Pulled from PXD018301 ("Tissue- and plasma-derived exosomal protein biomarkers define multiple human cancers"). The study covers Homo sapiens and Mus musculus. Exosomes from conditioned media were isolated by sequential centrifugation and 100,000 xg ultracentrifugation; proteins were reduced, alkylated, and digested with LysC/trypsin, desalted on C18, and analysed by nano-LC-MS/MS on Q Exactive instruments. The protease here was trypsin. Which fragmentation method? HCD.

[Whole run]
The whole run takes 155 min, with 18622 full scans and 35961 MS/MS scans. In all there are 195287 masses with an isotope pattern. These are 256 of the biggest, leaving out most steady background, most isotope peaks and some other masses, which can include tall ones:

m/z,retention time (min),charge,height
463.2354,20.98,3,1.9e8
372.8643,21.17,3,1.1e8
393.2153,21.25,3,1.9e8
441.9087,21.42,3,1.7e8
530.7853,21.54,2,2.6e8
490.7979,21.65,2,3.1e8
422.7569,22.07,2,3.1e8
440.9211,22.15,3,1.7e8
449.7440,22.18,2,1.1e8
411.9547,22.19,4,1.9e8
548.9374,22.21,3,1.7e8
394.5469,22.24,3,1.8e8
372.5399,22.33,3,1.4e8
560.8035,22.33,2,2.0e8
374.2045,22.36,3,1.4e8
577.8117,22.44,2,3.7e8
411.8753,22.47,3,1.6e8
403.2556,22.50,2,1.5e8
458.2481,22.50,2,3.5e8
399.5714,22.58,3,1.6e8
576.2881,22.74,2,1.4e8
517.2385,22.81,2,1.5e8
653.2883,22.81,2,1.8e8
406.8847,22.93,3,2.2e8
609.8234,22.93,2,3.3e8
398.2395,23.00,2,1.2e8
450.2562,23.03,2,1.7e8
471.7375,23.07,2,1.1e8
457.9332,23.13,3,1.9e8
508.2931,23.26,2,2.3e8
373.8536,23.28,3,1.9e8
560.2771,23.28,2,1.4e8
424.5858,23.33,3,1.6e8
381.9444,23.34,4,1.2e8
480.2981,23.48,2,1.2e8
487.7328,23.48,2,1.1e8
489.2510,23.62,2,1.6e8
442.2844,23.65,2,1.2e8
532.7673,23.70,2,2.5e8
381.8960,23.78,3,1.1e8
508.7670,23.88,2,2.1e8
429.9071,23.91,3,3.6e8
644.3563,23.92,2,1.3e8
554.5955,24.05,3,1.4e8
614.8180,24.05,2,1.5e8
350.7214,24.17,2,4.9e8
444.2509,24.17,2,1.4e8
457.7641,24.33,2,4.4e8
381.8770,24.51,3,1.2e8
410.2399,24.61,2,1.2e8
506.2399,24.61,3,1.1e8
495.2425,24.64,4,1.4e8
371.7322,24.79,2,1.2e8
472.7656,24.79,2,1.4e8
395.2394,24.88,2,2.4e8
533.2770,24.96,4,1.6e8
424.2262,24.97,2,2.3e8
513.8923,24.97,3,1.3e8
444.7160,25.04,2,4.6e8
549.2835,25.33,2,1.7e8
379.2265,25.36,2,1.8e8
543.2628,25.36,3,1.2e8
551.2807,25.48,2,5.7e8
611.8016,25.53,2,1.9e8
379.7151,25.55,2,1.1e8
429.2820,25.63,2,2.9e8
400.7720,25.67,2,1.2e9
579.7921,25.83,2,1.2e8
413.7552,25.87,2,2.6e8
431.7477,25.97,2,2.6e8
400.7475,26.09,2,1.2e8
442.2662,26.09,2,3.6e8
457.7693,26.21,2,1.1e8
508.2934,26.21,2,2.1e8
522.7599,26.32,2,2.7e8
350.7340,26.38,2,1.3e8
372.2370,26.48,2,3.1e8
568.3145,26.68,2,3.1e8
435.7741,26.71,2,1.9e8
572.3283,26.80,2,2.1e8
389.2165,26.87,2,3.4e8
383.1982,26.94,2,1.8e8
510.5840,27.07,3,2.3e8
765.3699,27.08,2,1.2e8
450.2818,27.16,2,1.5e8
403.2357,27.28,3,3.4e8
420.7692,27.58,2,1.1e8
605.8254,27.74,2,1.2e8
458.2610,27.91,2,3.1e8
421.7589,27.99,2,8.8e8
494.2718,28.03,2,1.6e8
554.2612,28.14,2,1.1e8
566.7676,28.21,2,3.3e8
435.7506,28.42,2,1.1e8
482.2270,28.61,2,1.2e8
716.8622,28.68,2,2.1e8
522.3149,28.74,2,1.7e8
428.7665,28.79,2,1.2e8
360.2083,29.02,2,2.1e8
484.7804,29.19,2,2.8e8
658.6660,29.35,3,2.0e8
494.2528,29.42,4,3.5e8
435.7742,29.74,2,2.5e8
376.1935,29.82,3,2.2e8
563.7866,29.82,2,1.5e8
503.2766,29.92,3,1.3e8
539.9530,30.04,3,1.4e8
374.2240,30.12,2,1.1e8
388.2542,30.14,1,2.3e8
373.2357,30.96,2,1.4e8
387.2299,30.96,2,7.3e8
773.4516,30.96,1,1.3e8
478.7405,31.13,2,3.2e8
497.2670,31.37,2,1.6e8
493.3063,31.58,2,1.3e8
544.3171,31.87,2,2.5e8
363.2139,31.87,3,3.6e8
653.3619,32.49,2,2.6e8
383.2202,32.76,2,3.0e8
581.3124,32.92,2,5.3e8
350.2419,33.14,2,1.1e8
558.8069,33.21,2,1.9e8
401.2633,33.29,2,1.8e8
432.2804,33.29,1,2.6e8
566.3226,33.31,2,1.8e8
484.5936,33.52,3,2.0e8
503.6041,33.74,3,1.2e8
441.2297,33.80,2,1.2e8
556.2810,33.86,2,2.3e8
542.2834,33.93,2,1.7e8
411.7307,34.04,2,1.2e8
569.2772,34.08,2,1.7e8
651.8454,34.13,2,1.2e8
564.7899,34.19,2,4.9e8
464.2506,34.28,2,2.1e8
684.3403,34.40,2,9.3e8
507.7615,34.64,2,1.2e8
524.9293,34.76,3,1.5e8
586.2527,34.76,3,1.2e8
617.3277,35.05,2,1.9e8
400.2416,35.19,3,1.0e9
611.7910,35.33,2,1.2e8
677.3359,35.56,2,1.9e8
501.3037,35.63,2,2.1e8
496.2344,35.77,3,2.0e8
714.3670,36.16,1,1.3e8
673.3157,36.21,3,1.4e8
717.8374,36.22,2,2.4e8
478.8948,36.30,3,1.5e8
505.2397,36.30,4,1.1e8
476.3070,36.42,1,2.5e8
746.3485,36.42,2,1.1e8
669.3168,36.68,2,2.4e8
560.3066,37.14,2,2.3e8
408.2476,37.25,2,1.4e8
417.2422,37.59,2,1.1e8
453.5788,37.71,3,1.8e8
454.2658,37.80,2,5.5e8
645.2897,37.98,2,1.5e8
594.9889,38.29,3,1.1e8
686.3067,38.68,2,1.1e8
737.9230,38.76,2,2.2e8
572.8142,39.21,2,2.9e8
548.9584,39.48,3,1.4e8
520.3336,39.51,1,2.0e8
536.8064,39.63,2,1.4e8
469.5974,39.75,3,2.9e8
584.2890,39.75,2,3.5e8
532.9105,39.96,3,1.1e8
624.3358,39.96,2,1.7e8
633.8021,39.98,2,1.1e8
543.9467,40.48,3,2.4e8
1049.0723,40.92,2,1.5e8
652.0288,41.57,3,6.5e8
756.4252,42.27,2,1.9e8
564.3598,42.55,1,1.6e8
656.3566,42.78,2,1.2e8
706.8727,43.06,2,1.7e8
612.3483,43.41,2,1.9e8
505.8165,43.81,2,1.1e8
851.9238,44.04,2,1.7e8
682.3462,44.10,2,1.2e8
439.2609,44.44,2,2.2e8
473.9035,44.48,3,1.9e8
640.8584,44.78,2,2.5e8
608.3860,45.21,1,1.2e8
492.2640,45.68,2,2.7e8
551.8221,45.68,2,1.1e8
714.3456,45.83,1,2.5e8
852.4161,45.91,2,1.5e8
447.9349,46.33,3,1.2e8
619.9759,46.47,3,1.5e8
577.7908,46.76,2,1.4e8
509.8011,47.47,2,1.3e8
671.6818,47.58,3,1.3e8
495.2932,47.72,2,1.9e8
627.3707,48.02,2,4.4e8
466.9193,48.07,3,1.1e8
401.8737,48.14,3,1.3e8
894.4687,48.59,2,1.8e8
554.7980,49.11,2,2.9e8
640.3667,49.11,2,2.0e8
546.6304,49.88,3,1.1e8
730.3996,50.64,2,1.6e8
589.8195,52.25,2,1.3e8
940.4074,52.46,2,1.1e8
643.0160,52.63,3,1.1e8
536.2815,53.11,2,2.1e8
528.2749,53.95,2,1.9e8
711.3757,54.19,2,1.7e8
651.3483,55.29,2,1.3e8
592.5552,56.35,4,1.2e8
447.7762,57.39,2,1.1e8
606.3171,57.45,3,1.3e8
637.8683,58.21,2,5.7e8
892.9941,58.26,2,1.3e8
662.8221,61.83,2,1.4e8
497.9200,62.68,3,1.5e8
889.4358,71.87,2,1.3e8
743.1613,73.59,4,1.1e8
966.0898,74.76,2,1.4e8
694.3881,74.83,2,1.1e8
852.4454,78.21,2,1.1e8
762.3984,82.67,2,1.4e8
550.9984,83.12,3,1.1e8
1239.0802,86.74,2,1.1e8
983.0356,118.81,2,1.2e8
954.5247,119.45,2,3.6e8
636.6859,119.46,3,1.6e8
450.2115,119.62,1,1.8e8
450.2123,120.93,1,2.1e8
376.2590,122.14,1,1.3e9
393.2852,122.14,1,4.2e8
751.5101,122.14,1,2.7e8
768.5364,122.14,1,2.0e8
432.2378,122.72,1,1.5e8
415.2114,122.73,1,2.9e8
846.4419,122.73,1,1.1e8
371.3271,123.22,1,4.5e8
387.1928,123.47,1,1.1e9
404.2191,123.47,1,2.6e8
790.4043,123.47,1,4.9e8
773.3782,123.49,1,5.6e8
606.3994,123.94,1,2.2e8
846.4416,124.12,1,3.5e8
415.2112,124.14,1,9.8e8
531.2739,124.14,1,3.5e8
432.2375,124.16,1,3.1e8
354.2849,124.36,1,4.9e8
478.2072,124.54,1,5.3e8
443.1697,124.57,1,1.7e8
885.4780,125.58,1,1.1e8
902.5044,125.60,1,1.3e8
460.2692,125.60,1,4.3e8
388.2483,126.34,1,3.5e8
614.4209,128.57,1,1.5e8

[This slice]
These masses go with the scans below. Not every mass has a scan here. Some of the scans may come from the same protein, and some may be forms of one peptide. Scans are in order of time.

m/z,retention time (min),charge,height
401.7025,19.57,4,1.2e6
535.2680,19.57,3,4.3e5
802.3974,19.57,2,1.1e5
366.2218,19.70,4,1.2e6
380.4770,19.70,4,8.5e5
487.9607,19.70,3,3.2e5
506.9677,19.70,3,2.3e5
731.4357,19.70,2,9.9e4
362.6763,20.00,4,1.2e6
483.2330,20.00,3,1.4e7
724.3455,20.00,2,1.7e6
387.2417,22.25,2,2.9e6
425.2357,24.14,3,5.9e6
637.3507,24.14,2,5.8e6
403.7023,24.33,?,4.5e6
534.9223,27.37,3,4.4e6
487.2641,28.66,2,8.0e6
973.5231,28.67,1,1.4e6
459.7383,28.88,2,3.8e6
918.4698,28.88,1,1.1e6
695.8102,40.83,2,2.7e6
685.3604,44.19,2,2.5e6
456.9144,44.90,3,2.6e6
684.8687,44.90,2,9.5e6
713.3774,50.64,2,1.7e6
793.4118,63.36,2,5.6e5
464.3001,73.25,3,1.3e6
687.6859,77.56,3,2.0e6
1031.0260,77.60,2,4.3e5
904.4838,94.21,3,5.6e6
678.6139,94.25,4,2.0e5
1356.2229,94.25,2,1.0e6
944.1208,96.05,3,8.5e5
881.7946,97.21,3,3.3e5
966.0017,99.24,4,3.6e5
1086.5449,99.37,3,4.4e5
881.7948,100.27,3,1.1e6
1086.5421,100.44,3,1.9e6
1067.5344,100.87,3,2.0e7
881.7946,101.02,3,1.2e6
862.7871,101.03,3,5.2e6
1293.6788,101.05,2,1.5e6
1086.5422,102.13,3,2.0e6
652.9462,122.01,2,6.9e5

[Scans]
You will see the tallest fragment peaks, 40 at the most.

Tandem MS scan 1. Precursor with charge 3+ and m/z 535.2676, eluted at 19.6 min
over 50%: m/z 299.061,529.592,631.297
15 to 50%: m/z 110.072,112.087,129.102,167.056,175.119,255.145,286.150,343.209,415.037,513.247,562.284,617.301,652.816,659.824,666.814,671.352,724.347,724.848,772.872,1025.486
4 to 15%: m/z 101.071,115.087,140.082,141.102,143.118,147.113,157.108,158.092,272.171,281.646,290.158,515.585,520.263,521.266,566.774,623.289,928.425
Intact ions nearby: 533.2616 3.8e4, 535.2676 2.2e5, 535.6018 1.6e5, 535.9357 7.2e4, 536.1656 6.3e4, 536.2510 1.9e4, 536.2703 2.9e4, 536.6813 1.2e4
Annotation: 175.119 [y1 +R], 272.171 [y2 +P], 343.209 [y3 +A], 671.352 [y6 +AQE], 928.425 [y8 +PC[Carbamidomethyl]], 1025.486 [y9 +P], 513.247 [y9(2+)], 659.824 [y11(2+) +HR], 724.347 [y12(2+) +E], 286.150 [b2 +RE], 290.158 [b4(2+) +HR], 566.774 [b9(2+)], 631.297 [b10(2+) +E], 666.814 [b11(2+) +A], 157.108 [y1-H2O], 158.092 [y1-NH3], 255.145 [y2-NH3], 562.284 [b4-NH3], 281.646 [b4-NH3(2+)], 529.592 [prec-NH3(3+)], 520.263 [int. EHRP], 101.071 [imm. Q], 110.072 [imm. H], 112.087 [imm. R-NH3], 724.848 [y12(2+) isotope]
Ranked matches:
- REHRPPC[Carbamidomethyl]AQEAPR | 0.99
Source protein: Sequestosome-1 (Sqstm1, Q64337)

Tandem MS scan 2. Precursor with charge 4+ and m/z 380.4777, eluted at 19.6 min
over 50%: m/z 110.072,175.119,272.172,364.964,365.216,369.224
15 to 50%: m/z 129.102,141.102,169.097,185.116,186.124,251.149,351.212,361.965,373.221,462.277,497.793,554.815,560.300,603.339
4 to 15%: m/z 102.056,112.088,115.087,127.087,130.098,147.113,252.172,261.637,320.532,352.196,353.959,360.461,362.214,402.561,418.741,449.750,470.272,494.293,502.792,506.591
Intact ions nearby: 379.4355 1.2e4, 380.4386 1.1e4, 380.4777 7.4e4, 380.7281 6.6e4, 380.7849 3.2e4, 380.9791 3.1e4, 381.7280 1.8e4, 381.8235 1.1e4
Annotation: 175.119 [y1 +R], 272.172 [y2 +P], 369.224 [y3 +P], 185.116 [y3(2+)], 470.272 [y4 +T], 462.277 [y8(2+)], 497.793 [y9(2+) +A], 554.815 [y10(2+) +N], 603.339 [y11(2+) +P], 402.561 [y11(3+)], 186.124 [b1 +[Carbamidomethyl]-K], 351.212 [y3-H2O], 352.196 [y3-NH3], 418.741 [b7-NH3(2+)], 112.088 [imm. R-NH3]
Ranked matches:
- [Carbamidomethyl]-KKPNATRPVTPPR | 0.50
- K[Carbamidomethyl]KPNATRPVTPPR | 0.15
- KK[Carbamidomethyl]PNATRPVTPPR | 0.10
Source protein: Serine/threonine-protein phosphatase PP1-gamma catalytic subunit (Ppp1cc, P63087), if the peptide is right

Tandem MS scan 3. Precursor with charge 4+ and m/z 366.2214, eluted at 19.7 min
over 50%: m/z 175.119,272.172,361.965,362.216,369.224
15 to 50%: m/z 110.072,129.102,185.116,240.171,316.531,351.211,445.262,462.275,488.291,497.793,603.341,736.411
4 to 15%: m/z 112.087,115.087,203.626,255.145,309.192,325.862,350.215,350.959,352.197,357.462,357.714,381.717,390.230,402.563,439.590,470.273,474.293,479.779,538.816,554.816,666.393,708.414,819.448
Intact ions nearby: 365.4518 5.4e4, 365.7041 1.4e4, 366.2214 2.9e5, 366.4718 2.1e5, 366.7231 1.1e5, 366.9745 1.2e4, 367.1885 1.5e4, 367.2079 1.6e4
Annotation: 175.119 [y1 +R], 272.172 [y2 +P], 369.224 [y3 +P], 185.116 [y3(2+)], 470.273 [y4 +T], 666.393 [y6 +PV], 462.275 [y8(2+) +TR], 497.793 [y9(2+) +A], 554.816 [y10(2+) +N], 603.341 [y11(2+) +P], 402.563 [y11(3+)], 445.262 [y12(3+) +K], 129.102 [b2(2+) +KK], 255.145 [y2-NH3], 351.211 [y3-H2O], 352.197 [y3-NH3], 240.171 [b2-NH3], 390.230 [b7-NH3(2+)], 488.291 [b9-NH3(2+)], 538.816 [b10-NH3(2+)], 361.965 [prec-NH3(4+)], 112.087 [imm. R-NH3], 362.216 [prec-NH3(4+) isotope]
Ranked matches:
- KKPNATRPVTPPR | 0.99
Source protein: Serine/threonine-protein phosphatase PP1-gamma catalytic subunit (Ppp1cc, P63087)

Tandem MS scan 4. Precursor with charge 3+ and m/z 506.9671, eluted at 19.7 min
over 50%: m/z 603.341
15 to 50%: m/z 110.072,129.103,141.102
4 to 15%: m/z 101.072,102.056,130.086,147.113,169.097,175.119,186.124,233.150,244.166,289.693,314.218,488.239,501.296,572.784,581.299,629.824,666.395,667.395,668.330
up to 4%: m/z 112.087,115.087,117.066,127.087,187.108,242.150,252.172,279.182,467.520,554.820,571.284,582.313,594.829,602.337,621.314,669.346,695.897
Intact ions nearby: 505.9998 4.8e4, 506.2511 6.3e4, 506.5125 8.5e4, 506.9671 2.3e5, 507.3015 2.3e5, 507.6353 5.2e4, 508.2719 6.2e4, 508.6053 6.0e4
Annotation: 175.119 [y1 +R], 666.395 [y6], 554.820 [y10(2+)], 603.341 [y11(2+) +P], 667.395 [y12(2+) +K], 314.218 [b2 +K[Carbamidomethyl]K], 594.829 [y11-NH3(2+)], 501.296 [prec-NH3(3+)], 112.087 [imm. R-NH3]
Ranked matches:
- K[Carbamidomethyl]KPNATRPVTPPR | 0.25
- [Carbamidomethyl]-KKPNATRPVTPPR | 0.10
- KK[Carbamidomethyl]PNATRPVTPPR | 0.05
Source protein: Serine/threonine-protein phosphatase PP1-gamma catalytic subunit (Ppp1cc, P63087), if the peptide is right

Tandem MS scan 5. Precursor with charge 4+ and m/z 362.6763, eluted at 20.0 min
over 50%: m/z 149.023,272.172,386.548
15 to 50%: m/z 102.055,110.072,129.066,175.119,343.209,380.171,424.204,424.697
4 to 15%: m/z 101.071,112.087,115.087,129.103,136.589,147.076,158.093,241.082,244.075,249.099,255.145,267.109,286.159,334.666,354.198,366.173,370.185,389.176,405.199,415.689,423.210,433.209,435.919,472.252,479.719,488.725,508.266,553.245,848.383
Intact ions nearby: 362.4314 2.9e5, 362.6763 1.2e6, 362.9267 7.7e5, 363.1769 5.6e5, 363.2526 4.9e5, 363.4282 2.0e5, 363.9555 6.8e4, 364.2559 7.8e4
Against scan 1, the neutral mass is about 156.10 Da lighter. Recurring here: scan 1's y1, y2 and y3. Moved by the same mass, divided by the ion's charge: that scan's b9(2+) to 488.725 (b8(2+) here), b10(2+) to 553.245 (b9(2+) here).
Annotation: 175.119 [y1 +R], 272.172 [y2 +P], 136.589 [y2(2+)], 343.209 [y3 +A], 472.252 [y4 +E], 267.109 [b2 +EH], 423.210 [b3 +R], 389.176 [b6(2+) +PPC[Carbamidomethyl]], 848.383 [b7 +A], 424.697 [b7(2+)], 488.725 [b8(2+) +Q], 553.245 [b9(2+) +E], 158.093 [y1-NH3], 255.145 [y2-NH3], 249.099 [b2-H2O], 405.199 [b3-H2O], 380.171 [b6-H2O(2+)], 415.689 [b7-H2O(2+)], 479.719 [b8-H2O(2+)], 102.055 [a1], 101.071 [imm. Q], 110.072 [imm. H], 112.087 [imm. R-NH3]
Ranked matches:
- EHRPPC[Carbamidomethyl]AQEAPR | 0.99
Source protein: Sequestosome-1 (Sqstm1, Q64337)

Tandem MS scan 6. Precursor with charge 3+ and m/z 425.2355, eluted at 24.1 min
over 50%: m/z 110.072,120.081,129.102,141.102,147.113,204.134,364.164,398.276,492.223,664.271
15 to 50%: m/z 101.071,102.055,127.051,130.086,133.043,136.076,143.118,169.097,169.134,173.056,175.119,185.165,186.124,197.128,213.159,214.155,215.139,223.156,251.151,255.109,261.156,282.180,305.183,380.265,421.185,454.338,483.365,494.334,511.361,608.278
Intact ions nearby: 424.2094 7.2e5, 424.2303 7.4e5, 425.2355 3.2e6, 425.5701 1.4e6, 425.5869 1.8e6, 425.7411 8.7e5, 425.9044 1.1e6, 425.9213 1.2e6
Annotation: 147.113 [y1 +K], 204.134 [y2 +G], 364.164 [y3 +C[Carbamidomethyl]], 492.223 [y5 +GA], 664.271 [y7 +GD], 186.124 [b1 +[Carbamidomethyl]-K], 398.276 [b3 +LV], 511.361 [b4 +I], 129.102 [y1-H2O], 130.086 [y1-NH3], 282.180 [b2-NH3], 141.102 [b2-H2O(2+)], 380.265 [b3-H2O], 494.334 [b4-NH3], 483.365 [a4], 173.056 [int. GD], 185.165 [int. LV-CO], 213.159 [int. LV], 133.043 [imm. C(cam)]
Ranked matches:
- [Carbamidomethyl]-KLVIVGDGAC[Carbamidomethyl]GK | 0.80
- K[Carbamidomethyl]LVIVGDGAC[Carbamidomethyl]GK | 0.10
Source protein: Transforming protein RhoA (Rhoa, Q9QUI0) (or a close relative)

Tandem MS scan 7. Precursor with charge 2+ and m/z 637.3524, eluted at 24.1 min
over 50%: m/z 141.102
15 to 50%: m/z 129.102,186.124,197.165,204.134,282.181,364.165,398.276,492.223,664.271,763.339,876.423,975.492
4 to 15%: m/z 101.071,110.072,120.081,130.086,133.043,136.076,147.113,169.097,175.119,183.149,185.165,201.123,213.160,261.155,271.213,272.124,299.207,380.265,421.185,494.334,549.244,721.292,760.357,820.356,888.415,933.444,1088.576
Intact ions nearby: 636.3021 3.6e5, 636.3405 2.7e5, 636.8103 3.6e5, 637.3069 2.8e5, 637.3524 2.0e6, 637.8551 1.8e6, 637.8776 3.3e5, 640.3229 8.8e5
Annotation: none
Ranked matches: no peptide assigned

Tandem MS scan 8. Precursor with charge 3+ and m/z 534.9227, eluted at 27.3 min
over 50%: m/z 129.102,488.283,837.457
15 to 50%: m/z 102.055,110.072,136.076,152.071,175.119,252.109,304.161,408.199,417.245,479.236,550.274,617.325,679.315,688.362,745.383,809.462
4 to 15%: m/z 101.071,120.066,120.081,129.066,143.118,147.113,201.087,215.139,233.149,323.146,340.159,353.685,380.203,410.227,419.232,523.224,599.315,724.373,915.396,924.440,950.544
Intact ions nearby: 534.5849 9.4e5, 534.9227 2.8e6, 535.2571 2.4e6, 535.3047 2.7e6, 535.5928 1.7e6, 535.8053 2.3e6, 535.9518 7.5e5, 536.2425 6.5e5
Annotation: 175.119 [y1 +R], 617.325 [y5], 745.383 [y6 +Q], 201.087 [b2 +EA], 599.315 [y5-H2O], 102.055 [a1], 101.071 [imm. Q]
Ranked matches:
- EAACQQQVQIEEAR | 0.70
- EAACQQQVQEIEAR | 0.05
Source protein: Agrin (Agrn, A2ASQ1), if the peptide is right

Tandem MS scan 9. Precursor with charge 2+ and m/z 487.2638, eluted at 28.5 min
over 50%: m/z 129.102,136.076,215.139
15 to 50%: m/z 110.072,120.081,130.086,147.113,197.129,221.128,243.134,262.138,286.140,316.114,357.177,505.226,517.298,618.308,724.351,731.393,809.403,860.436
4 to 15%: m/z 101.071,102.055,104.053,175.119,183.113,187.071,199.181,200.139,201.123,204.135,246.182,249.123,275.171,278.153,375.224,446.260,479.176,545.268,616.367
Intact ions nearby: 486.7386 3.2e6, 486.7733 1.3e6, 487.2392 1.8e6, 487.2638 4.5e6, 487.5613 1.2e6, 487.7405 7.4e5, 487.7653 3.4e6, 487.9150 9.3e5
Annotation: 147.113 [y1 +K], 616.367 [y5], 731.393 [y6 +D], 860.436 [y7 +E], 243.134 [b2 +LE], 129.102 [y1-H2O], 130.086 [y1-NH3], 809.403 [b7-H2O], 215.139 [a2], 357.177 [int. DLQ], 101.071 [imm. Q], 102.055 [imm. E]
Ranked matches:
- LEDDLQIK | 0.90
- IEQLDEVK | 0.05
Source protein: Serine/threonine-protein kinase TNNI3K (Tnni3k, Q5GIG6)

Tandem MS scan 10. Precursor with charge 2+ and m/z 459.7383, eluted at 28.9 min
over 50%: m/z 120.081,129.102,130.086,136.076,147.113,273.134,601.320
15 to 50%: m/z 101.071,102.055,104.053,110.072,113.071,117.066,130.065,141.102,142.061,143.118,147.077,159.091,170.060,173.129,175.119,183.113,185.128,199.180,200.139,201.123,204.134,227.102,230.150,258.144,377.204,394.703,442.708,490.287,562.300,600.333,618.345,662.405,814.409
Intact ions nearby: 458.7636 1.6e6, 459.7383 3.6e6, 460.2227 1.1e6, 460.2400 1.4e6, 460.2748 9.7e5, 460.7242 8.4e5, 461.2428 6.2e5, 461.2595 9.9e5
Annotation: 147.113 [y1 +K], 377.204 [y3 +TE], 490.287 [y4 +L], 618.345 [y5 +Q], 129.102 [y1-H2O], 130.086 [y1-NH3], 258.144 [y2-H2O], 600.333 [y5-H2O], 601.320 [y5-NH3], 273.134 [a2], 101.071 [imm. Q], 102.055 [imm. E], 159.091 [imm. W]
Ranked matches:
- NWQLTEK | 0.98
Source protein: High affinity cationic amino acid transporter 1 (Slc7a1, Q09143)

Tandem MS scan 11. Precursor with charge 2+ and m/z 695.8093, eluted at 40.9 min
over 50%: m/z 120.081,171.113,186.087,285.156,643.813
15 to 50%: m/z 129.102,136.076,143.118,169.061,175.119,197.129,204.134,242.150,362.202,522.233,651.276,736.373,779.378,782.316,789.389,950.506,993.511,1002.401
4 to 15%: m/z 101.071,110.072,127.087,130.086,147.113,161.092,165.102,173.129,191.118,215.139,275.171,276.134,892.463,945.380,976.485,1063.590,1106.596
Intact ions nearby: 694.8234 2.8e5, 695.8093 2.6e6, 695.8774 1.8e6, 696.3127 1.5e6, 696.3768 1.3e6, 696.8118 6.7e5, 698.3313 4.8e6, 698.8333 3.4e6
Annotation: none
Ranked matches: unassigned

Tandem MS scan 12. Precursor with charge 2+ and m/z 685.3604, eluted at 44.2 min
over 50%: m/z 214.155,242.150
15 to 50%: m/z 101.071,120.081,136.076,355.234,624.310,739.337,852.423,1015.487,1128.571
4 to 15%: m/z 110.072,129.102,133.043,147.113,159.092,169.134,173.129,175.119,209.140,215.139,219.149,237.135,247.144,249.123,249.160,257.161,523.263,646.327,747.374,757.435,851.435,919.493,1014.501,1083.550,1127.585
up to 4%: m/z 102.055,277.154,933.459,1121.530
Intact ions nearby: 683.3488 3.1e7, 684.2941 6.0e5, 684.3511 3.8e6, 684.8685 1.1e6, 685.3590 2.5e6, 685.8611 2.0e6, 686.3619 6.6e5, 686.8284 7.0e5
Annotation: 147.113 [y1 +K], 237.135 [b2 +HV], 747.374 [b7], 129.102 [y1-H2O], 277.154 [y2-NH3], 209.140 [a2], 101.071 [imm. Q], 102.055 [imm. E], 110.072 [imm. H], 120.081 [imm. F]
Ranked matches:
- HVN[Deamidated]PVQALSEFK | 0.30
Source protein: Catenin alpha-1 (Ctnna1, P26231), if the peptide is right

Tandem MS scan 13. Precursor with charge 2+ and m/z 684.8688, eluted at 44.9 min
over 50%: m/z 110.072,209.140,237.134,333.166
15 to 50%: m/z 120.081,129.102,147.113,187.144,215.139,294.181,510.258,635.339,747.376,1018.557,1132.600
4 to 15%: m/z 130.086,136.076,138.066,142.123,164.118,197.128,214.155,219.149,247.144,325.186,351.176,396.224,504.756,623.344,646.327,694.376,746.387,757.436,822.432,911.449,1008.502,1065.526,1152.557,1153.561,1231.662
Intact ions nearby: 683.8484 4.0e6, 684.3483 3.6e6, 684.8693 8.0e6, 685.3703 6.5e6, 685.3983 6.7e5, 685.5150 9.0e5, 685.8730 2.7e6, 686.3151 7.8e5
Annotation: 147.113 [y1 +K], 294.181 [y2 +F], 510.258 [y4 +SE], 623.344 [y5 +L], 694.376 [y6 +A], 822.432 [y7 +Q], 1018.557 [y9 +PV], 1132.600 [y10 +N], 1231.662 [y11 +V], 237.134 [b2 +HV], 351.176 [b3 +N], 746.387 [b7], 129.102 [y1-H2O], 130.086 [y1-NH3], 333.166 [b3-H2O], 209.140 [a2], 197.128 [int. PV], 325.186 [int. PVQ], 396.224 [int. PVQA], 110.072 [imm. H], 120.081 [imm. F]
Ranked matches:
- HVNPVQALSEFK | 0.99
Source protein: Catenin alpha-1 (Ctnna1, P26231)

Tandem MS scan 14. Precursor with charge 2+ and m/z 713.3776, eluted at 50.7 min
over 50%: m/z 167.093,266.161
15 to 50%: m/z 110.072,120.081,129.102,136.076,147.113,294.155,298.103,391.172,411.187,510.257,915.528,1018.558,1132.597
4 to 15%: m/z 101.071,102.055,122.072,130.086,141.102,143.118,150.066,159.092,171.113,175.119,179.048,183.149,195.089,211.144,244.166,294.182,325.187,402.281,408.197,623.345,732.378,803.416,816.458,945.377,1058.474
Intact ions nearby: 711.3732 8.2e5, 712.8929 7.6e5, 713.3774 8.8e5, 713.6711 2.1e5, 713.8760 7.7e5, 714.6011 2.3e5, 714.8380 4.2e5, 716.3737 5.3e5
Annotation: 147.113 [y1 +K], 294.182 [y2 +F], 510.257 [y4 +SE], 623.345 [y5 +L], 1018.558 [y9], 195.089 [b1 +[Carbamidomethyl]-H], 294.155 [b2 +V], 408.197 [b3 +N], 732.378 [b6 +PVQ], 803.416 [b7 +A], 129.102 [y1-H2O], 130.086 [y1-NH3], 391.172 [b3-NH3], 167.093 [a1], 266.161 [a2], 325.187 [int. PVQ], 101.071 [imm. Q], 102.055 [imm. E], 110.072 [imm. H], 120.081 [imm. F]
Ranked matches:
- [Carbamidomethyl]-HVNPVQALSEFK | 0.45
- H[Carbamidomethyl]VNPVQALSEFK | 0.45
Source protein: Catenin alpha-1 (Ctnna1, P26231)

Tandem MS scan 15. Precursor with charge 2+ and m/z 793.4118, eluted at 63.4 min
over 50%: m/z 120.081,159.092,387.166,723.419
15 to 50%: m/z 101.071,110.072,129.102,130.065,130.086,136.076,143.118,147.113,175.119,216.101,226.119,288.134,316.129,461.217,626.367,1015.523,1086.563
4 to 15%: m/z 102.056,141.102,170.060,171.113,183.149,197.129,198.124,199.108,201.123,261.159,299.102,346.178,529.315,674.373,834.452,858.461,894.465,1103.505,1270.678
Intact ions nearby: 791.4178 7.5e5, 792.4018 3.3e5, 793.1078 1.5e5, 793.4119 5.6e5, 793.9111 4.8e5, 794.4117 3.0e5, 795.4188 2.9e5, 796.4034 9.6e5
Annotation: none
Ranked matches: unidentified

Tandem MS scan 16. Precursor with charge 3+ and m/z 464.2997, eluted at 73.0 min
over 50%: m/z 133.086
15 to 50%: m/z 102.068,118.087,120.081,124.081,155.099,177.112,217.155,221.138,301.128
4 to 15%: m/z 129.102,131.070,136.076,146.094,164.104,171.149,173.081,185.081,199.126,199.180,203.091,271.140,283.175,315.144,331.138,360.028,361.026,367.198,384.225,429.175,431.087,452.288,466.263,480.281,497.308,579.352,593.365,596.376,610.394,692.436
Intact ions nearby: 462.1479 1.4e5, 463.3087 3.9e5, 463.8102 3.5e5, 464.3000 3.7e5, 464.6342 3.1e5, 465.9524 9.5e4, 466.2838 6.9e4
Annotation: 271.140 [b4], 384.225 [b5 +L], 497.308 [b6 +L], 610.394 [b7 +L]
Ranked matches:
- AAGALLLALLLHGR isolated at M+2 | 0.30
Source protein: Basement membrane-specific heparan sulfate proteoglycan core protein (HSPG2, P98160, Homo sapiens), if the peptide is right

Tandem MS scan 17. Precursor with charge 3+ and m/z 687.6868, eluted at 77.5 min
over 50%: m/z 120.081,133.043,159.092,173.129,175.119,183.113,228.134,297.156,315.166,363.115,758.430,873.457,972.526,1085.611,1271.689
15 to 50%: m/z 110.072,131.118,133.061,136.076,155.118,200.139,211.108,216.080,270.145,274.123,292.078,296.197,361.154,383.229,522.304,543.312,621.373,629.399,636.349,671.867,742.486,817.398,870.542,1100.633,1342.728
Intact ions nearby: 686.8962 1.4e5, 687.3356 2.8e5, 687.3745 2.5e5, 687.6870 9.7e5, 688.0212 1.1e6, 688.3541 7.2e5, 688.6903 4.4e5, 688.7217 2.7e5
Annotation: 175.119 [y1 +R], 522.304 [y4 +YAI], 621.373 [y5 +V], 758.430 [y6 +H], 873.457 [y7 +D], 972.526 [y8 +V], 1085.611 [y9 +L], 543.312 [y9(2+)], 1271.689 [y10 +W], 636.349 [y10(2+)], 1342.728 [y11 +A], 671.867 [y11(2+)], 817.398 [y13(2+) +C[Carbamidomethyl]M], 228.134 [b2 +LN], 315.166 [b3 +S], 211.108 [b2-NH3], 297.156 [b3-H2O], 200.139 [a2], 274.123 [int. LC[Carbamidomethyl]], 292.078 [int. C[Carbamidomethyl]M], 361.154 [int. SLC[Carbamidomethyl]], 363.115 [int. C[Carbamidomethyl]MA], 110.072 [imm. H], 133.043 [imm. C(cam)], 136.076 [imm. Y], 159.092 [imm. W]
Ranked matches:
- LNSLC[Carbamidomethyl]MAWLVDHVYAIR | 0.99
Source protein: Serine/threonine-protein phosphatase 2A 65 kDa regulatory subunit A alpha isoform (Ppp2r1a, Q76MZ3) (or a close relative)

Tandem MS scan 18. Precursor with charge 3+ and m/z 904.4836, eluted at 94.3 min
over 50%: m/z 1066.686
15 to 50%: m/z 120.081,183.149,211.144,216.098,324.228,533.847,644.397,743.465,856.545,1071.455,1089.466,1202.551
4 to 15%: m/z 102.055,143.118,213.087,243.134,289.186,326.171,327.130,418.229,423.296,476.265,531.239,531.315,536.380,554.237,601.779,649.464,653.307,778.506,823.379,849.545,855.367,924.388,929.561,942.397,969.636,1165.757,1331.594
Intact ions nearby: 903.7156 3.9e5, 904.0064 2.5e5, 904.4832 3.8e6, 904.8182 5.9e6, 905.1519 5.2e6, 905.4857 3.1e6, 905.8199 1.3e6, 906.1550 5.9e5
Annotation: 289.186 [y3 +AAK], 418.229 [y4 +E], 531.315 [y5 +I], 644.397 [y6 +L], 743.465 [y7 +V], 856.545 [y8 +L], 969.636 [y9 +L], 1066.686 [y10 +P], 533.847 [y10(2+)], 1165.757 [y11 +V], 554.237 [b5], 653.307 [b6 +V], 855.367 [b8 +SD], 942.397 [b9 +S], 1089.466 [b10 +F], 1202.551 [b11 +L], 601.779 [b11(2+)], 1331.594 [b12 +E], 823.379 [b15(2+) +TNV], 924.388 [b9-H2O], 1071.455 [b10-H2O], 143.118 [a2], 183.149 [int. PL-CO], 211.144 [int. PL], 216.098 [int. TN], 243.134 [int. LE], 324.228 [int. PLL], 423.296 [int. VPLL], 536.380 [int. PLLVL], 649.464 [int. PLLVLI], 102.055 [imm. E], 120.081 [imm. F]
Ranked matches:
- AVMDHVSDSFLETNVPLLVLIEAAK | 0.99
Source protein: Catenin alpha-1 (Ctnna1, P26231)

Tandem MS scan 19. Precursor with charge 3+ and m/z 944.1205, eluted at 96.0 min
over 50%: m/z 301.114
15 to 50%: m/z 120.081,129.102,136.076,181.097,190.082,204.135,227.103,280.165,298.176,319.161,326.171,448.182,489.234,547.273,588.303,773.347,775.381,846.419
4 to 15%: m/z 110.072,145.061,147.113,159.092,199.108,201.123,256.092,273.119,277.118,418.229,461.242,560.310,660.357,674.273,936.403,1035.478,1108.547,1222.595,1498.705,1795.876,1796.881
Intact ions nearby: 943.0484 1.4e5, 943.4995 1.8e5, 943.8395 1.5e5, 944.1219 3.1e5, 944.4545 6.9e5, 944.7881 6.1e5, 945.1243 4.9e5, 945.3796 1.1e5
Annotation: 147.113 [y1 +K], 204.135 [y2 +G], 319.161 [y3 +D], 418.229 [y4 +V], 547.273 [y5 +E], 660.357 [y6 +I], 775.381 [y7 +D], 846.419 [y8 +A], 1108.547 [y10 +YV], 1222.595 [y11 +N], 1498.705 [y13 +FE], 1795.876 [y16 +PTV], 301.114 [b2 +[Carbamidomethyl]-DQ], 448.182 [b3 +F], 674.273 [b5 +PE], 773.347 [b6 +V], 936.403 [b7 +Y], 1035.478 [b8 +V], 129.102 [y1-H2O], 145.061 [a1], 273.119 [a2], 181.097 [int. PT-H2O], 199.108 [int. PT], 201.123 [int. TV], 227.103 [int. PE], 277.118 [int. FE], 280.165 [int. VPT-H2O], 298.176 [int. VPT], 326.171 [int. PEV], 461.242 [int. YVPT], 489.234 [int. PEVY], 588.303 [int. PEVYV], 120.081 [imm. F], 136.076 [imm. Y], 1796.881 [y16 isotope]
Ranked matches:
- [Carbamidomethyl]-DQFPEVYVPTVFENYVADIEVDGK | 0.65
- D[Carbamidomethyl]QFPEVYVPTVFENYVADIEVDGK | 0.05
Source protein: Transforming protein RhoA (Rhoa, Q9QUI0), if the peptide is right

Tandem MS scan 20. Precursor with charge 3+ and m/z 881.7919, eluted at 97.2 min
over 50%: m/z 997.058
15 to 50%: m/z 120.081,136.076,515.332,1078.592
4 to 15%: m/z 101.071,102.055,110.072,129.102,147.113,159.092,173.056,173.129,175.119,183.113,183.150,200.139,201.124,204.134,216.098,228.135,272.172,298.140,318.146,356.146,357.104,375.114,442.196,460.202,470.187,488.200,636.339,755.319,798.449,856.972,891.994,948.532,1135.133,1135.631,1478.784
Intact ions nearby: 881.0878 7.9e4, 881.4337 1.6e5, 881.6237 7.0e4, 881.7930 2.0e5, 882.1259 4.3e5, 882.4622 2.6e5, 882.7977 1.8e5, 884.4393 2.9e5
Annotation: 175.119 [y1 +R], 515.332 [y4 +VQL], 636.339 [y10(2+)], 891.994 [y15(2+)], 948.532 [y16(2+) +I], 997.058 [y17(2+) +P], 1078.592 [y18(2+) +Y], 1135.133 [y19(2+) +L], 173.056 [b2 +GD], 375.114 [b4 +DS], 488.200 [b5 +L], 357.104 [b4-H2O], 470.187 [b5-H2O], 460.202 [a5], 173.129 [int. SL-CO], 183.113 [int. SL-H2O], 200.139 [int. VQ-CO], 201.124 [int. SL], 228.135 [int. VQ], 101.071 [imm. Q], 102.055 [imm. E], 136.076 [imm. Y], 1135.631 [y19(2+) isotope]
Ranked matches:
- GDDSLYPIAVLIDELRNEDVQLR | 0.90
Source protein: Serine/threonine-protein phosphatase 2A 65 kDa regulatory subunit A alpha isoform (Ppp2r1a, Q76MZ3) (or a close relative)

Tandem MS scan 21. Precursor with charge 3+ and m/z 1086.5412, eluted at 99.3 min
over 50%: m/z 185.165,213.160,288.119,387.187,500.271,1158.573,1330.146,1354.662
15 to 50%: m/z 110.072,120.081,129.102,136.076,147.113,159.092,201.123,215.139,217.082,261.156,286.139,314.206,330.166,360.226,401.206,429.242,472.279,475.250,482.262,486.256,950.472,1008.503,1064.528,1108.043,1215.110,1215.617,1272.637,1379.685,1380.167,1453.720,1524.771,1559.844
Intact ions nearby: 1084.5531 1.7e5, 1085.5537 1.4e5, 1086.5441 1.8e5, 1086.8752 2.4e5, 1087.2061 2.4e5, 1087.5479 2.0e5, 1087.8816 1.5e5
Annotation: 147.113 [y1 +K], 261.156 [y2 +N], 360.226 [y3 +V], 475.250 [y4 +D], 1354.662 [y11], 1453.720 [y12 +V], 1524.771 [y13 +A], 950.472 [y16(2+) +DFL], 1064.528 [y18(2+) +ID], 1108.043 [y19(2+) +S], 1158.573 [y20(2+) +T], 1215.110 [y21(2+) +I], 1272.637 [y22(2+) +D], 1330.146 [y23(2+) +D], 1379.685 [y24(2+) +V], 213.160 [b2 +VL], 314.206 [b3 +T], 429.242 [b4 +D], 500.271 [b5 +A], 129.102 [y1-H2O], 482.262 [b5-H2O], 185.165 [a2], 472.279 [a5], 201.123 [int. SI], 215.139 [int. LT], 217.082 [int. TD], 286.139 [int. DAV], 288.119 [int. TDA], 330.166 [int. LTD], 387.187 [int. TDAV], 401.206 [int. LTDA], 110.072 [imm. H], 120.081 [imm. F], 1215.617 [y21(2+) isotope]
Ranked matches:
- VLTDAVDDITSIDDFLAVSENH[Carbamidomethyl]ILEDVNK | 0.40
- VLTDAVDDITSIDDFLAVSENHILE[Carbamidomethyl]DVNK | 0.20
- VLTDAVDDITSIDDFLAVSE[Carbamidomethyl]NHILEDVNK | 0.15
Source protein: Catenin alpha-1 (Ctnna1, P26231), if the peptide is right

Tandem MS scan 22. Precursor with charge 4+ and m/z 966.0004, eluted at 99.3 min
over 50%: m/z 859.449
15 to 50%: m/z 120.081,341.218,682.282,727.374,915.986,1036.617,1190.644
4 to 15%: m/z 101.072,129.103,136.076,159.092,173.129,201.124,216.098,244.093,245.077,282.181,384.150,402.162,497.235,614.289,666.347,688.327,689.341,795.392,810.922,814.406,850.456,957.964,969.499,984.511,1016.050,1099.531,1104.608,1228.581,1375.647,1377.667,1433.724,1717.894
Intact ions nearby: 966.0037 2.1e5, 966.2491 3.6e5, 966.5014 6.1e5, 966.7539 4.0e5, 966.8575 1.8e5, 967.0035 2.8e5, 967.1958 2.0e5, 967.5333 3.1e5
Annotation: 341.218 [y3 +PPK], 1036.617 [y9], 810.922 [y14(2+)], 1717.894 [y15 +P], 859.449 [y15(2+)], 915.986 [y16(2+) +L], 1016.050 [y18(2+) +TV], 614.289 [b5], 727.374 [b6 +L], 814.406 [b7 +S], 984.511 [b9 +GI], 1099.531 [b10 +D], 1228.581 [b11 +E], 1375.647 [b12 +F], 688.327 [b12(2+)], 129.103 [y1-H2O], 957.964 [b17-NH3(2+)], 173.129 [int. LS-CO], 201.124 [int. LS], 216.098 [int. DQ-CO], 244.093 [int. DQ], 245.077 [int. DE], 682.282 [int. PPGEWD], 101.072 [imm. Q], 120.081 [imm. F], 159.092 [imm. W]
Ranked matches:
- DRNDLLSGIDEFLDQVTVLPPGEWDPSIRIEPPK | 0.90
Source protein: Sodium bicarbonate cotransporter 3 (Slc4a7, Q8BTY2)

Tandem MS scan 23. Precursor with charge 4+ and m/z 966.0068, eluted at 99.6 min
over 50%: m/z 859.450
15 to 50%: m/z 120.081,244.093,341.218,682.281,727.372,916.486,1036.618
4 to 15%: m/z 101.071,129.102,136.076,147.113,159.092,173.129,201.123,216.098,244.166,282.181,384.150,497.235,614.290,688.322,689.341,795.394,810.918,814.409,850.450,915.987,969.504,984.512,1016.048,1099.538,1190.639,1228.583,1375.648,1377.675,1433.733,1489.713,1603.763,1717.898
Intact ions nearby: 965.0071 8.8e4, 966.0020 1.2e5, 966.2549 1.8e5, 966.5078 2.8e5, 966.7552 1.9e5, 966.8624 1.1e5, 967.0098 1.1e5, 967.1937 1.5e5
Same precursor as scan 22 and at about the same time. Recurring here: scan 22's b12(2+), y3, y9, y14(2+), y15, y15(2+), y16(2+) and y18(2+).
Annotation: 147.113 [y1 +K], 244.166 [y2 +P], 341.218 [y3 +P], 1036.618 [y9], 810.918 [y14(2+)], 1717.898 [y15 +P], 859.450 [y15(2+)], 915.987 [y16(2+) +L], 1016.048 [y18(2+) +TV], 614.290 [b5], 727.372 [b6 +L], 814.409 [b7 +S], 984.512 [b9 +GI], 1099.538 [b10 +D], 1228.583 [b11 +E], 1375.648 [b12 +F], 688.322 [b12(2+)], 1603.763 [b14 +LD], 129.102 [y1-H2O], 850.450 [y15-H2O(2+)], 173.129 [int. LS-CO], 201.123 [int. LS], 216.098 [int. DQ-CO], 244.093 [int. DQ], 682.281 [int. PPGEWD], 101.071 [imm. Q], 120.081 [imm. F], 159.092 [imm. W], 916.486 [y16(2+) isotope]
Ranked matches:
- DRNDLLSGIDEFLDQVTVLPPGEWDPSIRIEPPK | 0.90
Source protein: Sodium bicarbonate cotransporter 3 (Slc4a7, Q8BTY2)

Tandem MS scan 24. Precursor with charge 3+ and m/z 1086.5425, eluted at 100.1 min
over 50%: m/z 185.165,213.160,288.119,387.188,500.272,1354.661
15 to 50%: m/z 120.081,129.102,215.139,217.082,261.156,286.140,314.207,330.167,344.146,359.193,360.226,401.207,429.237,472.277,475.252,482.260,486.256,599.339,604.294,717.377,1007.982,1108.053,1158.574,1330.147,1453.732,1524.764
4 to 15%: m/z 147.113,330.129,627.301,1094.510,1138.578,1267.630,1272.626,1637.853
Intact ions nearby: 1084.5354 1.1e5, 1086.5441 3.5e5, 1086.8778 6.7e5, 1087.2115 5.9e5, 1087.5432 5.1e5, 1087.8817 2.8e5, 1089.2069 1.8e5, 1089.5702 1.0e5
Annotation: 147.113 [y1 +K], 261.156 [y2 +N], 360.226 [y3 +V], 475.252 [y4 +D], 604.294 [y5 +E], 717.377 [y6 +L], 359.193 [y6(2+)], 1138.578 [y9 +NH[Carbamidomethyl]I], 1267.630 [y10 +E], 1354.661 [y11 +S], 1453.732 [y12 +V], 1524.764 [y13 +A], 1637.853 [y14 +L], 1007.982 [y17(2+) +DDF], 1108.053 [y19(2+) +SI], 1158.574 [y20(2+) +T], 1272.626 [y22(2+) +DI], 1330.147 [y23(2+) +D], 213.160 [b2 +VL], 314.207 [b3 +T], 429.237 [b4 +D], 500.272 [b5 +A], 599.339 [b6 +V], 129.102 [y1-H2O], 482.260 [b5-H2O], 185.165 [a2], 472.277 [a5], 215.139 [int. LT], 217.082 [int. TD], 286.140 [int. DAV], 288.119 [int. TDA], 330.129 [int. VDD], 330.167 [int. LTD], 344.146 [int. DDI], 387.188 [int. TDAV], 120.081 [imm. F]
Ranked matches:
- VLTDAVDDITSIDDFLAVSENH[Carbamidomethyl]ILEDVNK | 0.70
Source protein: Catenin alpha-1 (Ctnna1, P26231), if the peptide is right

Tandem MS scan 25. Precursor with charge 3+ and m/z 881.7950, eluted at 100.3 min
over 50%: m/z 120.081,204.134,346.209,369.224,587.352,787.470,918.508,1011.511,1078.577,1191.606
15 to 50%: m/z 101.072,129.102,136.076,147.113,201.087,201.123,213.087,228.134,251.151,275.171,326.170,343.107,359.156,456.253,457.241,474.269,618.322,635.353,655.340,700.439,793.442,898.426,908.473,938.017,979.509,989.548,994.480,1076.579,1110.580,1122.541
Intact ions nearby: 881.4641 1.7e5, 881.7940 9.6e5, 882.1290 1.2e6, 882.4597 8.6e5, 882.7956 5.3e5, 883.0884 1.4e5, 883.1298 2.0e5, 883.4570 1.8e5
Annotation: none
Ranked matches: no confident match

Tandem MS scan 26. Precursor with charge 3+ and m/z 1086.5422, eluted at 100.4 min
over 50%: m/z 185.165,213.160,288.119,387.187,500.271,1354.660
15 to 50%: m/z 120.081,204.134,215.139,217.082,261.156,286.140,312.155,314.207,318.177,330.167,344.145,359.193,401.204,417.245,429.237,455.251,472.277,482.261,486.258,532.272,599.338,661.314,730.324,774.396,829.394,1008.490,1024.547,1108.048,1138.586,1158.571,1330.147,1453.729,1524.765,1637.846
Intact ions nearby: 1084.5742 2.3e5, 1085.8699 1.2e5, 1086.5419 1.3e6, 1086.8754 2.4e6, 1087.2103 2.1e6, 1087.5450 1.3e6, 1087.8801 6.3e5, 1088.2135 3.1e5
Annotation: none
Ranked matches: not identified

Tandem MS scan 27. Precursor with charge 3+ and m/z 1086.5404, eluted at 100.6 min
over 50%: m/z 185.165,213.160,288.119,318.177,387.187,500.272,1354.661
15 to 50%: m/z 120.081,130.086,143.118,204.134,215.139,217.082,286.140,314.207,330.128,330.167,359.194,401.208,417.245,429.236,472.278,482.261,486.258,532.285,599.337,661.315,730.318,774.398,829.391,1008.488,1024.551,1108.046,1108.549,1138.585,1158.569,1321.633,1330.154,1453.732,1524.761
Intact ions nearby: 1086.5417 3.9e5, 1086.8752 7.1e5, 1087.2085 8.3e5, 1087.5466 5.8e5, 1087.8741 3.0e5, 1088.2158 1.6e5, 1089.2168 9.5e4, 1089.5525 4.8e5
Annotation: none
Ranked matches: no reliable match

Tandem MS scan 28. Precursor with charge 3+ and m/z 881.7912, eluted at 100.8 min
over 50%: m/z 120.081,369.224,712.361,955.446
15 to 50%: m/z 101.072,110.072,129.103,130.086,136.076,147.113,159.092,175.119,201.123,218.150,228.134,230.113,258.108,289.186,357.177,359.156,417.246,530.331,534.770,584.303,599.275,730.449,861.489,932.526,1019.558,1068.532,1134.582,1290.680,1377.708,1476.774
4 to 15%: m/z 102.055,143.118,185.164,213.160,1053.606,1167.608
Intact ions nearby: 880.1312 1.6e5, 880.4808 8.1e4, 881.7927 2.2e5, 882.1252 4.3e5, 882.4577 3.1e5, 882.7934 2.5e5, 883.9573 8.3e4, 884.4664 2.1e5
Annotation: 147.113 [y1 +K], 218.150 [y2 +A], 289.186 [y3 +A], 417.246 [y4 +Q], 530.331 [y5 +I], 730.449 [y7 +SL], 861.489 [y8 +M], 932.526 [y9 +A], 1019.558 [y10 +S], 1134.582 [y11 +D], 1290.680 [y13 +GV], 1377.708 [y14 +S], 1476.774 [y15 +V], 258.108 [b2 +[Carbamidomethyl]-AE], 357.177 [b3 +V], 599.275 [b5 +QN], 712.361 [b6 +L], 955.446 [b9 +GGE], 1068.532 [b10 +L], 1167.608 [b11 +V], 129.103 [y1-H2O], 130.086 [y1-NH3], 201.123 [y2-NH3], 101.072 [a1], 230.113 [a2], 185.164 [int. LV-CO], 213.160 [int. LV], 228.134 [int. VQ], 359.156 [int. SGVD], 102.055 [imm. E]
Ranked matches:
- [Carbamidomethyl]-AEVQNLGGELVVSGVDSAMSLIQAAK | 0.40
- AE[Carbamidomethyl]VQNLGGELVVSGVDSAMSLIQAAK | 0.30
Source protein: Catenin alpha-1 (Ctnna1, P26231), if the peptide is right

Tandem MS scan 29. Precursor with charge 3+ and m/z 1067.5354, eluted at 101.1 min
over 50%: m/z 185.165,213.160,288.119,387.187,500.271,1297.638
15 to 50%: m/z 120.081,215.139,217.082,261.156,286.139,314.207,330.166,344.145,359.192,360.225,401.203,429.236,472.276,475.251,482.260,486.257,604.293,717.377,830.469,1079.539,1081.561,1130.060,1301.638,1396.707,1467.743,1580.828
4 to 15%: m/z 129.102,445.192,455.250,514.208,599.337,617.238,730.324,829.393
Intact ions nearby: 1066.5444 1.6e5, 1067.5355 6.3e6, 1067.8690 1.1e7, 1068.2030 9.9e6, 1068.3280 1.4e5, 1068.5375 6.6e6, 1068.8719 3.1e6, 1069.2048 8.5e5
Annotation: 261.156 [y2 +NK], 360.225 [y3 +V], 475.251 [y4 +D], 604.293 [y5 +E], 717.377 [y6 +L], 359.192 [y6(2+)], 830.469 [y7 +I], 1081.561 [y9 +NH], 1297.638 [y11 +SE], 1396.707 [y12 +V], 1467.743 [y13 +A], 1580.828 [y14 +L], 1079.539 [y19(2+)], 1130.060 [y20(2+) +T], 1301.638 [y23(2+) +DDI], 213.160 [b2 +VL], 314.207 [b3 +T], 429.236 [b4 +D], 500.271 [b5 +A], 599.337 [b6 +V], 829.393 [b8 +DD], 129.102 [y1-H2O], 482.260 [b5-H2O], 185.165 [a2], 472.276 [a5], 215.139 [int. LT], 217.082 [int. TD], 286.139 [int. DAV], 288.119 [int. TDA], 330.166 [int. LTD], 344.145 [int. DDI], 387.187 [int. TDAV], 401.203 [int. LTDA], 445.192 [int. DDIT], 120.081 [imm. F]
Ranked matches:
- VLTDAVDDITSIDDFLAVSENHILEDVNK | 0.99
Source protein: Catenin alpha-1 (Ctnna1, P26231)

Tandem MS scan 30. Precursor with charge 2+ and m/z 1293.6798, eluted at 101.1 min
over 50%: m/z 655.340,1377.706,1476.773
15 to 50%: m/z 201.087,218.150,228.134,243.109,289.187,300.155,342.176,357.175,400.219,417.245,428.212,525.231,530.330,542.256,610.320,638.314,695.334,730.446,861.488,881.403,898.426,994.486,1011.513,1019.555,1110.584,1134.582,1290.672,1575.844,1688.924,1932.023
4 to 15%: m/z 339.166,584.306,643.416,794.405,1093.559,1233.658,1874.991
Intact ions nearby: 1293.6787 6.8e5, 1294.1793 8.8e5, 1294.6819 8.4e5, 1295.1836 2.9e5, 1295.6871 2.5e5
Annotation: 218.150 [y2 +AK], 289.187 [y3 +A], 417.245 [y4 +Q], 530.330 [y5 +I], 643.416 [y6 +L], 730.446 [y7 +S], 861.488 [y8 +M], 1019.555 [y10 +SA], 1134.582 [y11 +D], 1233.658 [y12 +V], 1290.672 [y13 +G], 1377.706 [y14 +S], 1476.773 [y15 +V], 1575.844 [y16 +V], 1688.924 [y17 +L], 1874.991 [y19 +GE], 1932.023 [y20 +G], 201.087 [b2 +AE], 300.155 [b3 +V], 428.212 [b4 +Q], 542.256 [b5 +N], 655.340 [b6 +L], 898.426 [b9 +GGE], 1011.513 [b10 +L], 1110.584 [b11 +V], 400.219 [y4-NH3], 525.231 [b5-NH3], 638.314 [b6-NH3], 695.334 [b7-NH3], 881.403 [b9-NH3], 994.486 [b10-NH3], 1093.559 [b11-NH3], 228.134 [int. VQ], 243.109 [int. QN], 339.166 [int. EVQ-H2O], 342.176 [int. VQN], 357.175 [int. EVQ]
Ranked matches:
- AEVQNLGGELVVSGVDSAMSLIQAAK | 0.99
Source protein: Catenin alpha-1 (Ctnna1, P26231)

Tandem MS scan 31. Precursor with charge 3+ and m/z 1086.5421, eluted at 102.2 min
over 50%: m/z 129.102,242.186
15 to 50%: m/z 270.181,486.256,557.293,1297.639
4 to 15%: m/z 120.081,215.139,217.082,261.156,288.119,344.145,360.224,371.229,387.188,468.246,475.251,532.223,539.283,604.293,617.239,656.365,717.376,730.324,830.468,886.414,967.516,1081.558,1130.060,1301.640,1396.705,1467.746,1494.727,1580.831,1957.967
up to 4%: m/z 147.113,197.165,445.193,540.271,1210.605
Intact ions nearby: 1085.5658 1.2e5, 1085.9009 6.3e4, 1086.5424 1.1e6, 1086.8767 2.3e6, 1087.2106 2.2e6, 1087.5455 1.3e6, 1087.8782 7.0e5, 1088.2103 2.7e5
Relative to scan 29, the neutral mass is about 57.02 Da heavier. Shared peaks include scan 29's y7, y9, y11, y12, y13, y14, y20(2+) and y23(2+). Moved by the same mass: that scan's b2 to 270.181, b3 to 371.229, b4 to 486.256, b5 to 557.293, b6 to 656.365.
Annotation: 147.113 [y1 +K], 261.156 [y2 +N], 360.224 [y3 +V], 475.251 [y4 +D], 604.293 [y5 +E], 717.376 [y6 +L], 830.468 [y7 +I], 967.516 [y8 +H], 1081.558 [y9 +N], 1210.605 [y10 +E], 1297.639 [y11 +S], 1396.705 [y12 +V], 1467.746 [y13 +A], 1580.831 [y14 +L], 1130.060 [y20(2+)], 1301.640 [y23(2+) +DDI], 1494.727 [y27(2+)], 270.181 [b2 +[Carbamidomethyl]-VL], 371.229 [b3 +T], 486.256 [b4 +D], 557.293 [b5 +A], 656.365 [b6 +V], 886.414 [b8 +DD], 468.246 [b4-H2O], 539.283 [b5-H2O], 129.102 [a1], 242.186 [a2], 215.139 [int. LT], 217.082 [int. TD], 288.119 [int. TDA], 344.145 [int. DDI], 387.188 [int. TDAV], 445.193 [int. DDIT], 120.081 [imm. F]
Ranked matches:
- [Carbamidomethyl]-VLTDAVDDITSIDDFLAVSENHILEDVNK | 0.70
Source protein: Catenin alpha-1 (Ctnna1, P26231), if the peptide is right

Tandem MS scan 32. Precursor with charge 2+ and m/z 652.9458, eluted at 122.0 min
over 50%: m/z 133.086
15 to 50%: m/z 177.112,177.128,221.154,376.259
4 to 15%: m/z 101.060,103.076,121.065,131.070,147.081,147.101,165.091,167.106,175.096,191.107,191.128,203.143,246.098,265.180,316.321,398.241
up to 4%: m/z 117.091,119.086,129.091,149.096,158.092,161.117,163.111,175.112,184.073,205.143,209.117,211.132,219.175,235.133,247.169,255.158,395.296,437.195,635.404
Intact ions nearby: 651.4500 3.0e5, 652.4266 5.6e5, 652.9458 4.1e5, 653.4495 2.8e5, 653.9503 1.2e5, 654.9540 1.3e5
Annotation: none
Ranked matches: none found

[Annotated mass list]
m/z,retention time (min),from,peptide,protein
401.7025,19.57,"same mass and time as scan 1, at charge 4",REHRPPC[Carbamidomethyl]AQEAPR,Sqstm1
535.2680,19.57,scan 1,REHRPPC[Carbamidomethyl]AQEAPR,Sqstm1
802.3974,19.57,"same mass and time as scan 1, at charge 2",REHRPPC[Carbamidomethyl]AQEAPR,Sqstm1
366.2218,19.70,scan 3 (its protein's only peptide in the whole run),KKPNATRPVTPPR,Ppp1cc (rests on one peptide)
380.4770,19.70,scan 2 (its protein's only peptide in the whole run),[Carbamidomethyl]-KKPNATRPVTPPR (only a guess),"Ppp1cc, if the peptide is right (rests on one peptide)"
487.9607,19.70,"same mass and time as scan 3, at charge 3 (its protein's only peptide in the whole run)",KKPNATRPVTPPR,Ppp1cc (rests on one peptide)
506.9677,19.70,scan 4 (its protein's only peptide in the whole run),K[Carbamidomethyl]KPNATRPVTPPR (only a guess),"Ppp1cc, if the peptide is right (rests on one peptide)"
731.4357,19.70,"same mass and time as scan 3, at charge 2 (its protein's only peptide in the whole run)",KKPNATRPVTPPR,Ppp1cc (rests on one peptide)
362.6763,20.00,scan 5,EHRPPC[Carbamidomethyl]AQEAPR,Sqstm1
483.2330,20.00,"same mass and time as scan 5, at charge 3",EHRPPC[Carbamidomethyl]AQEAPR,Sqstm1
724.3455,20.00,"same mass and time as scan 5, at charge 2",EHRPPC[Carbamidomethyl]AQEAPR,Sqstm1
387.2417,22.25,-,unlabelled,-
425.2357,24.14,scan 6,[Carbamidomethyl]-KLVIVGDGAC[Carbamidomethyl]GK (site uncertain),Rhoa (or a close relative)
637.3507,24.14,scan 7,unlabelled,-
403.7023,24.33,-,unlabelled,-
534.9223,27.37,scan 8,EAACQQQVQIEEAR (uncertain),"Agrn, if the peptide is right"
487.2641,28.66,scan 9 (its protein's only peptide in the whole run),LEDDLQIK,Tnni3k (rests on one peptide)
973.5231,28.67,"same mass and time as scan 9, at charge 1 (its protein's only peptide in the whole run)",LEDDLQIK,Tnni3k (rests on one peptide)
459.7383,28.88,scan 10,NWQLTEK,Slc7a1
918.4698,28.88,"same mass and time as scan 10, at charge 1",NWQLTEK,Slc7a1
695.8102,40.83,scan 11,unlabelled,-
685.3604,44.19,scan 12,HVN[Deamidated]PVQALSEFK (only a guess),"Ctnna1, if the peptide is right"
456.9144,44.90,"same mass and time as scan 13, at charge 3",HVNPVQALSEFK,Ctnna1
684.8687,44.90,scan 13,HVNPVQALSEFK,Ctnna1
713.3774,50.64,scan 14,[Carbamidomethyl]-HVNPVQALSEFK (site uncertain),Ctnna1
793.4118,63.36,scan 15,unlabelled,-
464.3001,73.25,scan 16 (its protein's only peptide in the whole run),AAGALLLALLLHGR isolated at M+2 (only a guess),"HSPG2, if the peptide is right (rests on one peptide)"
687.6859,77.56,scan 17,LNSLC[Carbamidomethyl]MAWLVDHVYAIR,Ppp2r1a (or a close relative)
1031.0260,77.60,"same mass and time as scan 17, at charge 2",LNSLC[Carbamidomethyl]MAWLVDHVYAIR,Ppp2r1a (or a close relative)
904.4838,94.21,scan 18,AVMDHVSDSFLETNVPLLVLIEAAK,Ctnna1
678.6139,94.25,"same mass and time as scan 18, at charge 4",AVMDHVSDSFLETNVPLLVLIEAAK,Ctnna1
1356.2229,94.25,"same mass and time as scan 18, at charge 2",AVMDHVSDSFLETNVPLLVLIEAAK,Ctnna1
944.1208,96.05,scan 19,[Carbamidomethyl]-DQFPEVYVPTVFENYVADIEVDGK (uncertain),"Rhoa, if the peptide is right"
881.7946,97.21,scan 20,GDDSLYPIAVLIDELRNEDVQLR,Ppp2r1a (or a close relative)
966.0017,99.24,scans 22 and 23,DRNDLLSGIDEFLDQVTVLPPGEWDPSIRIEPPK,Slc4a7
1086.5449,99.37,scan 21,VLTDAVDDITSIDDFLAVSENH[Carbamidomethyl]ILEDVNK (only a guess),"Ctnna1, if the peptide is right"
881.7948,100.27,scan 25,unlabelled,-
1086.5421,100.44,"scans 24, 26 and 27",VLTDAVDDITSIDDFLAVSENH[Carbamidomethyl]ILEDVNK (uncertain),"Ctnna1, if the peptide is right"
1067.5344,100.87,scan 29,VLTDAVDDITSIDDFLAVSENHILEDVNK,Ctnna1
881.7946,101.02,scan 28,[Carbamidomethyl]-AEVQNLGGELVVSGVDSAMSLIQAAK (only a guess),"Ctnna1, if the peptide is right"
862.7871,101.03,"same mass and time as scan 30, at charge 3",AEVQNLGGELVVSGVDSAMSLIQAAK,Ctnna1
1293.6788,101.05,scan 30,AEVQNLGGELVVSGVDSAMSLIQAAK,Ctnna1
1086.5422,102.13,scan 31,[Carbamidomethyl]-VLTDAVDDITSIDDFLAVSENHILEDVNK (uncertain),"Ctnna1, if the peptide is right"
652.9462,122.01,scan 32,unlabelled,-

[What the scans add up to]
- Scans 1 and 5: 2 peptides of Sequestosome-1 (Sqstm1, Q64337). These scans cover residues 107-119 of its 442 residues.
- Scans 13, 14, 18, 29 and 30: 4 peptides of Catenin alpha-1 (Ctnna1, P26231). These scans cover residues 385-409, 497-525, 798-823 and 890-901 of its 906 residues. Scans 12, 21, 24, 28 and 31 may belong here too.
- Scans 17 and 20: 2 peptides of Serine/threonine-protein phosphatase 2A 65 kDa regulatory subunit A alpha isoform (Ppp2r1a, Q76MZ3). These scans cover residues 6-28 and 443-459 of its 589 residues. Each could also come from a close relative.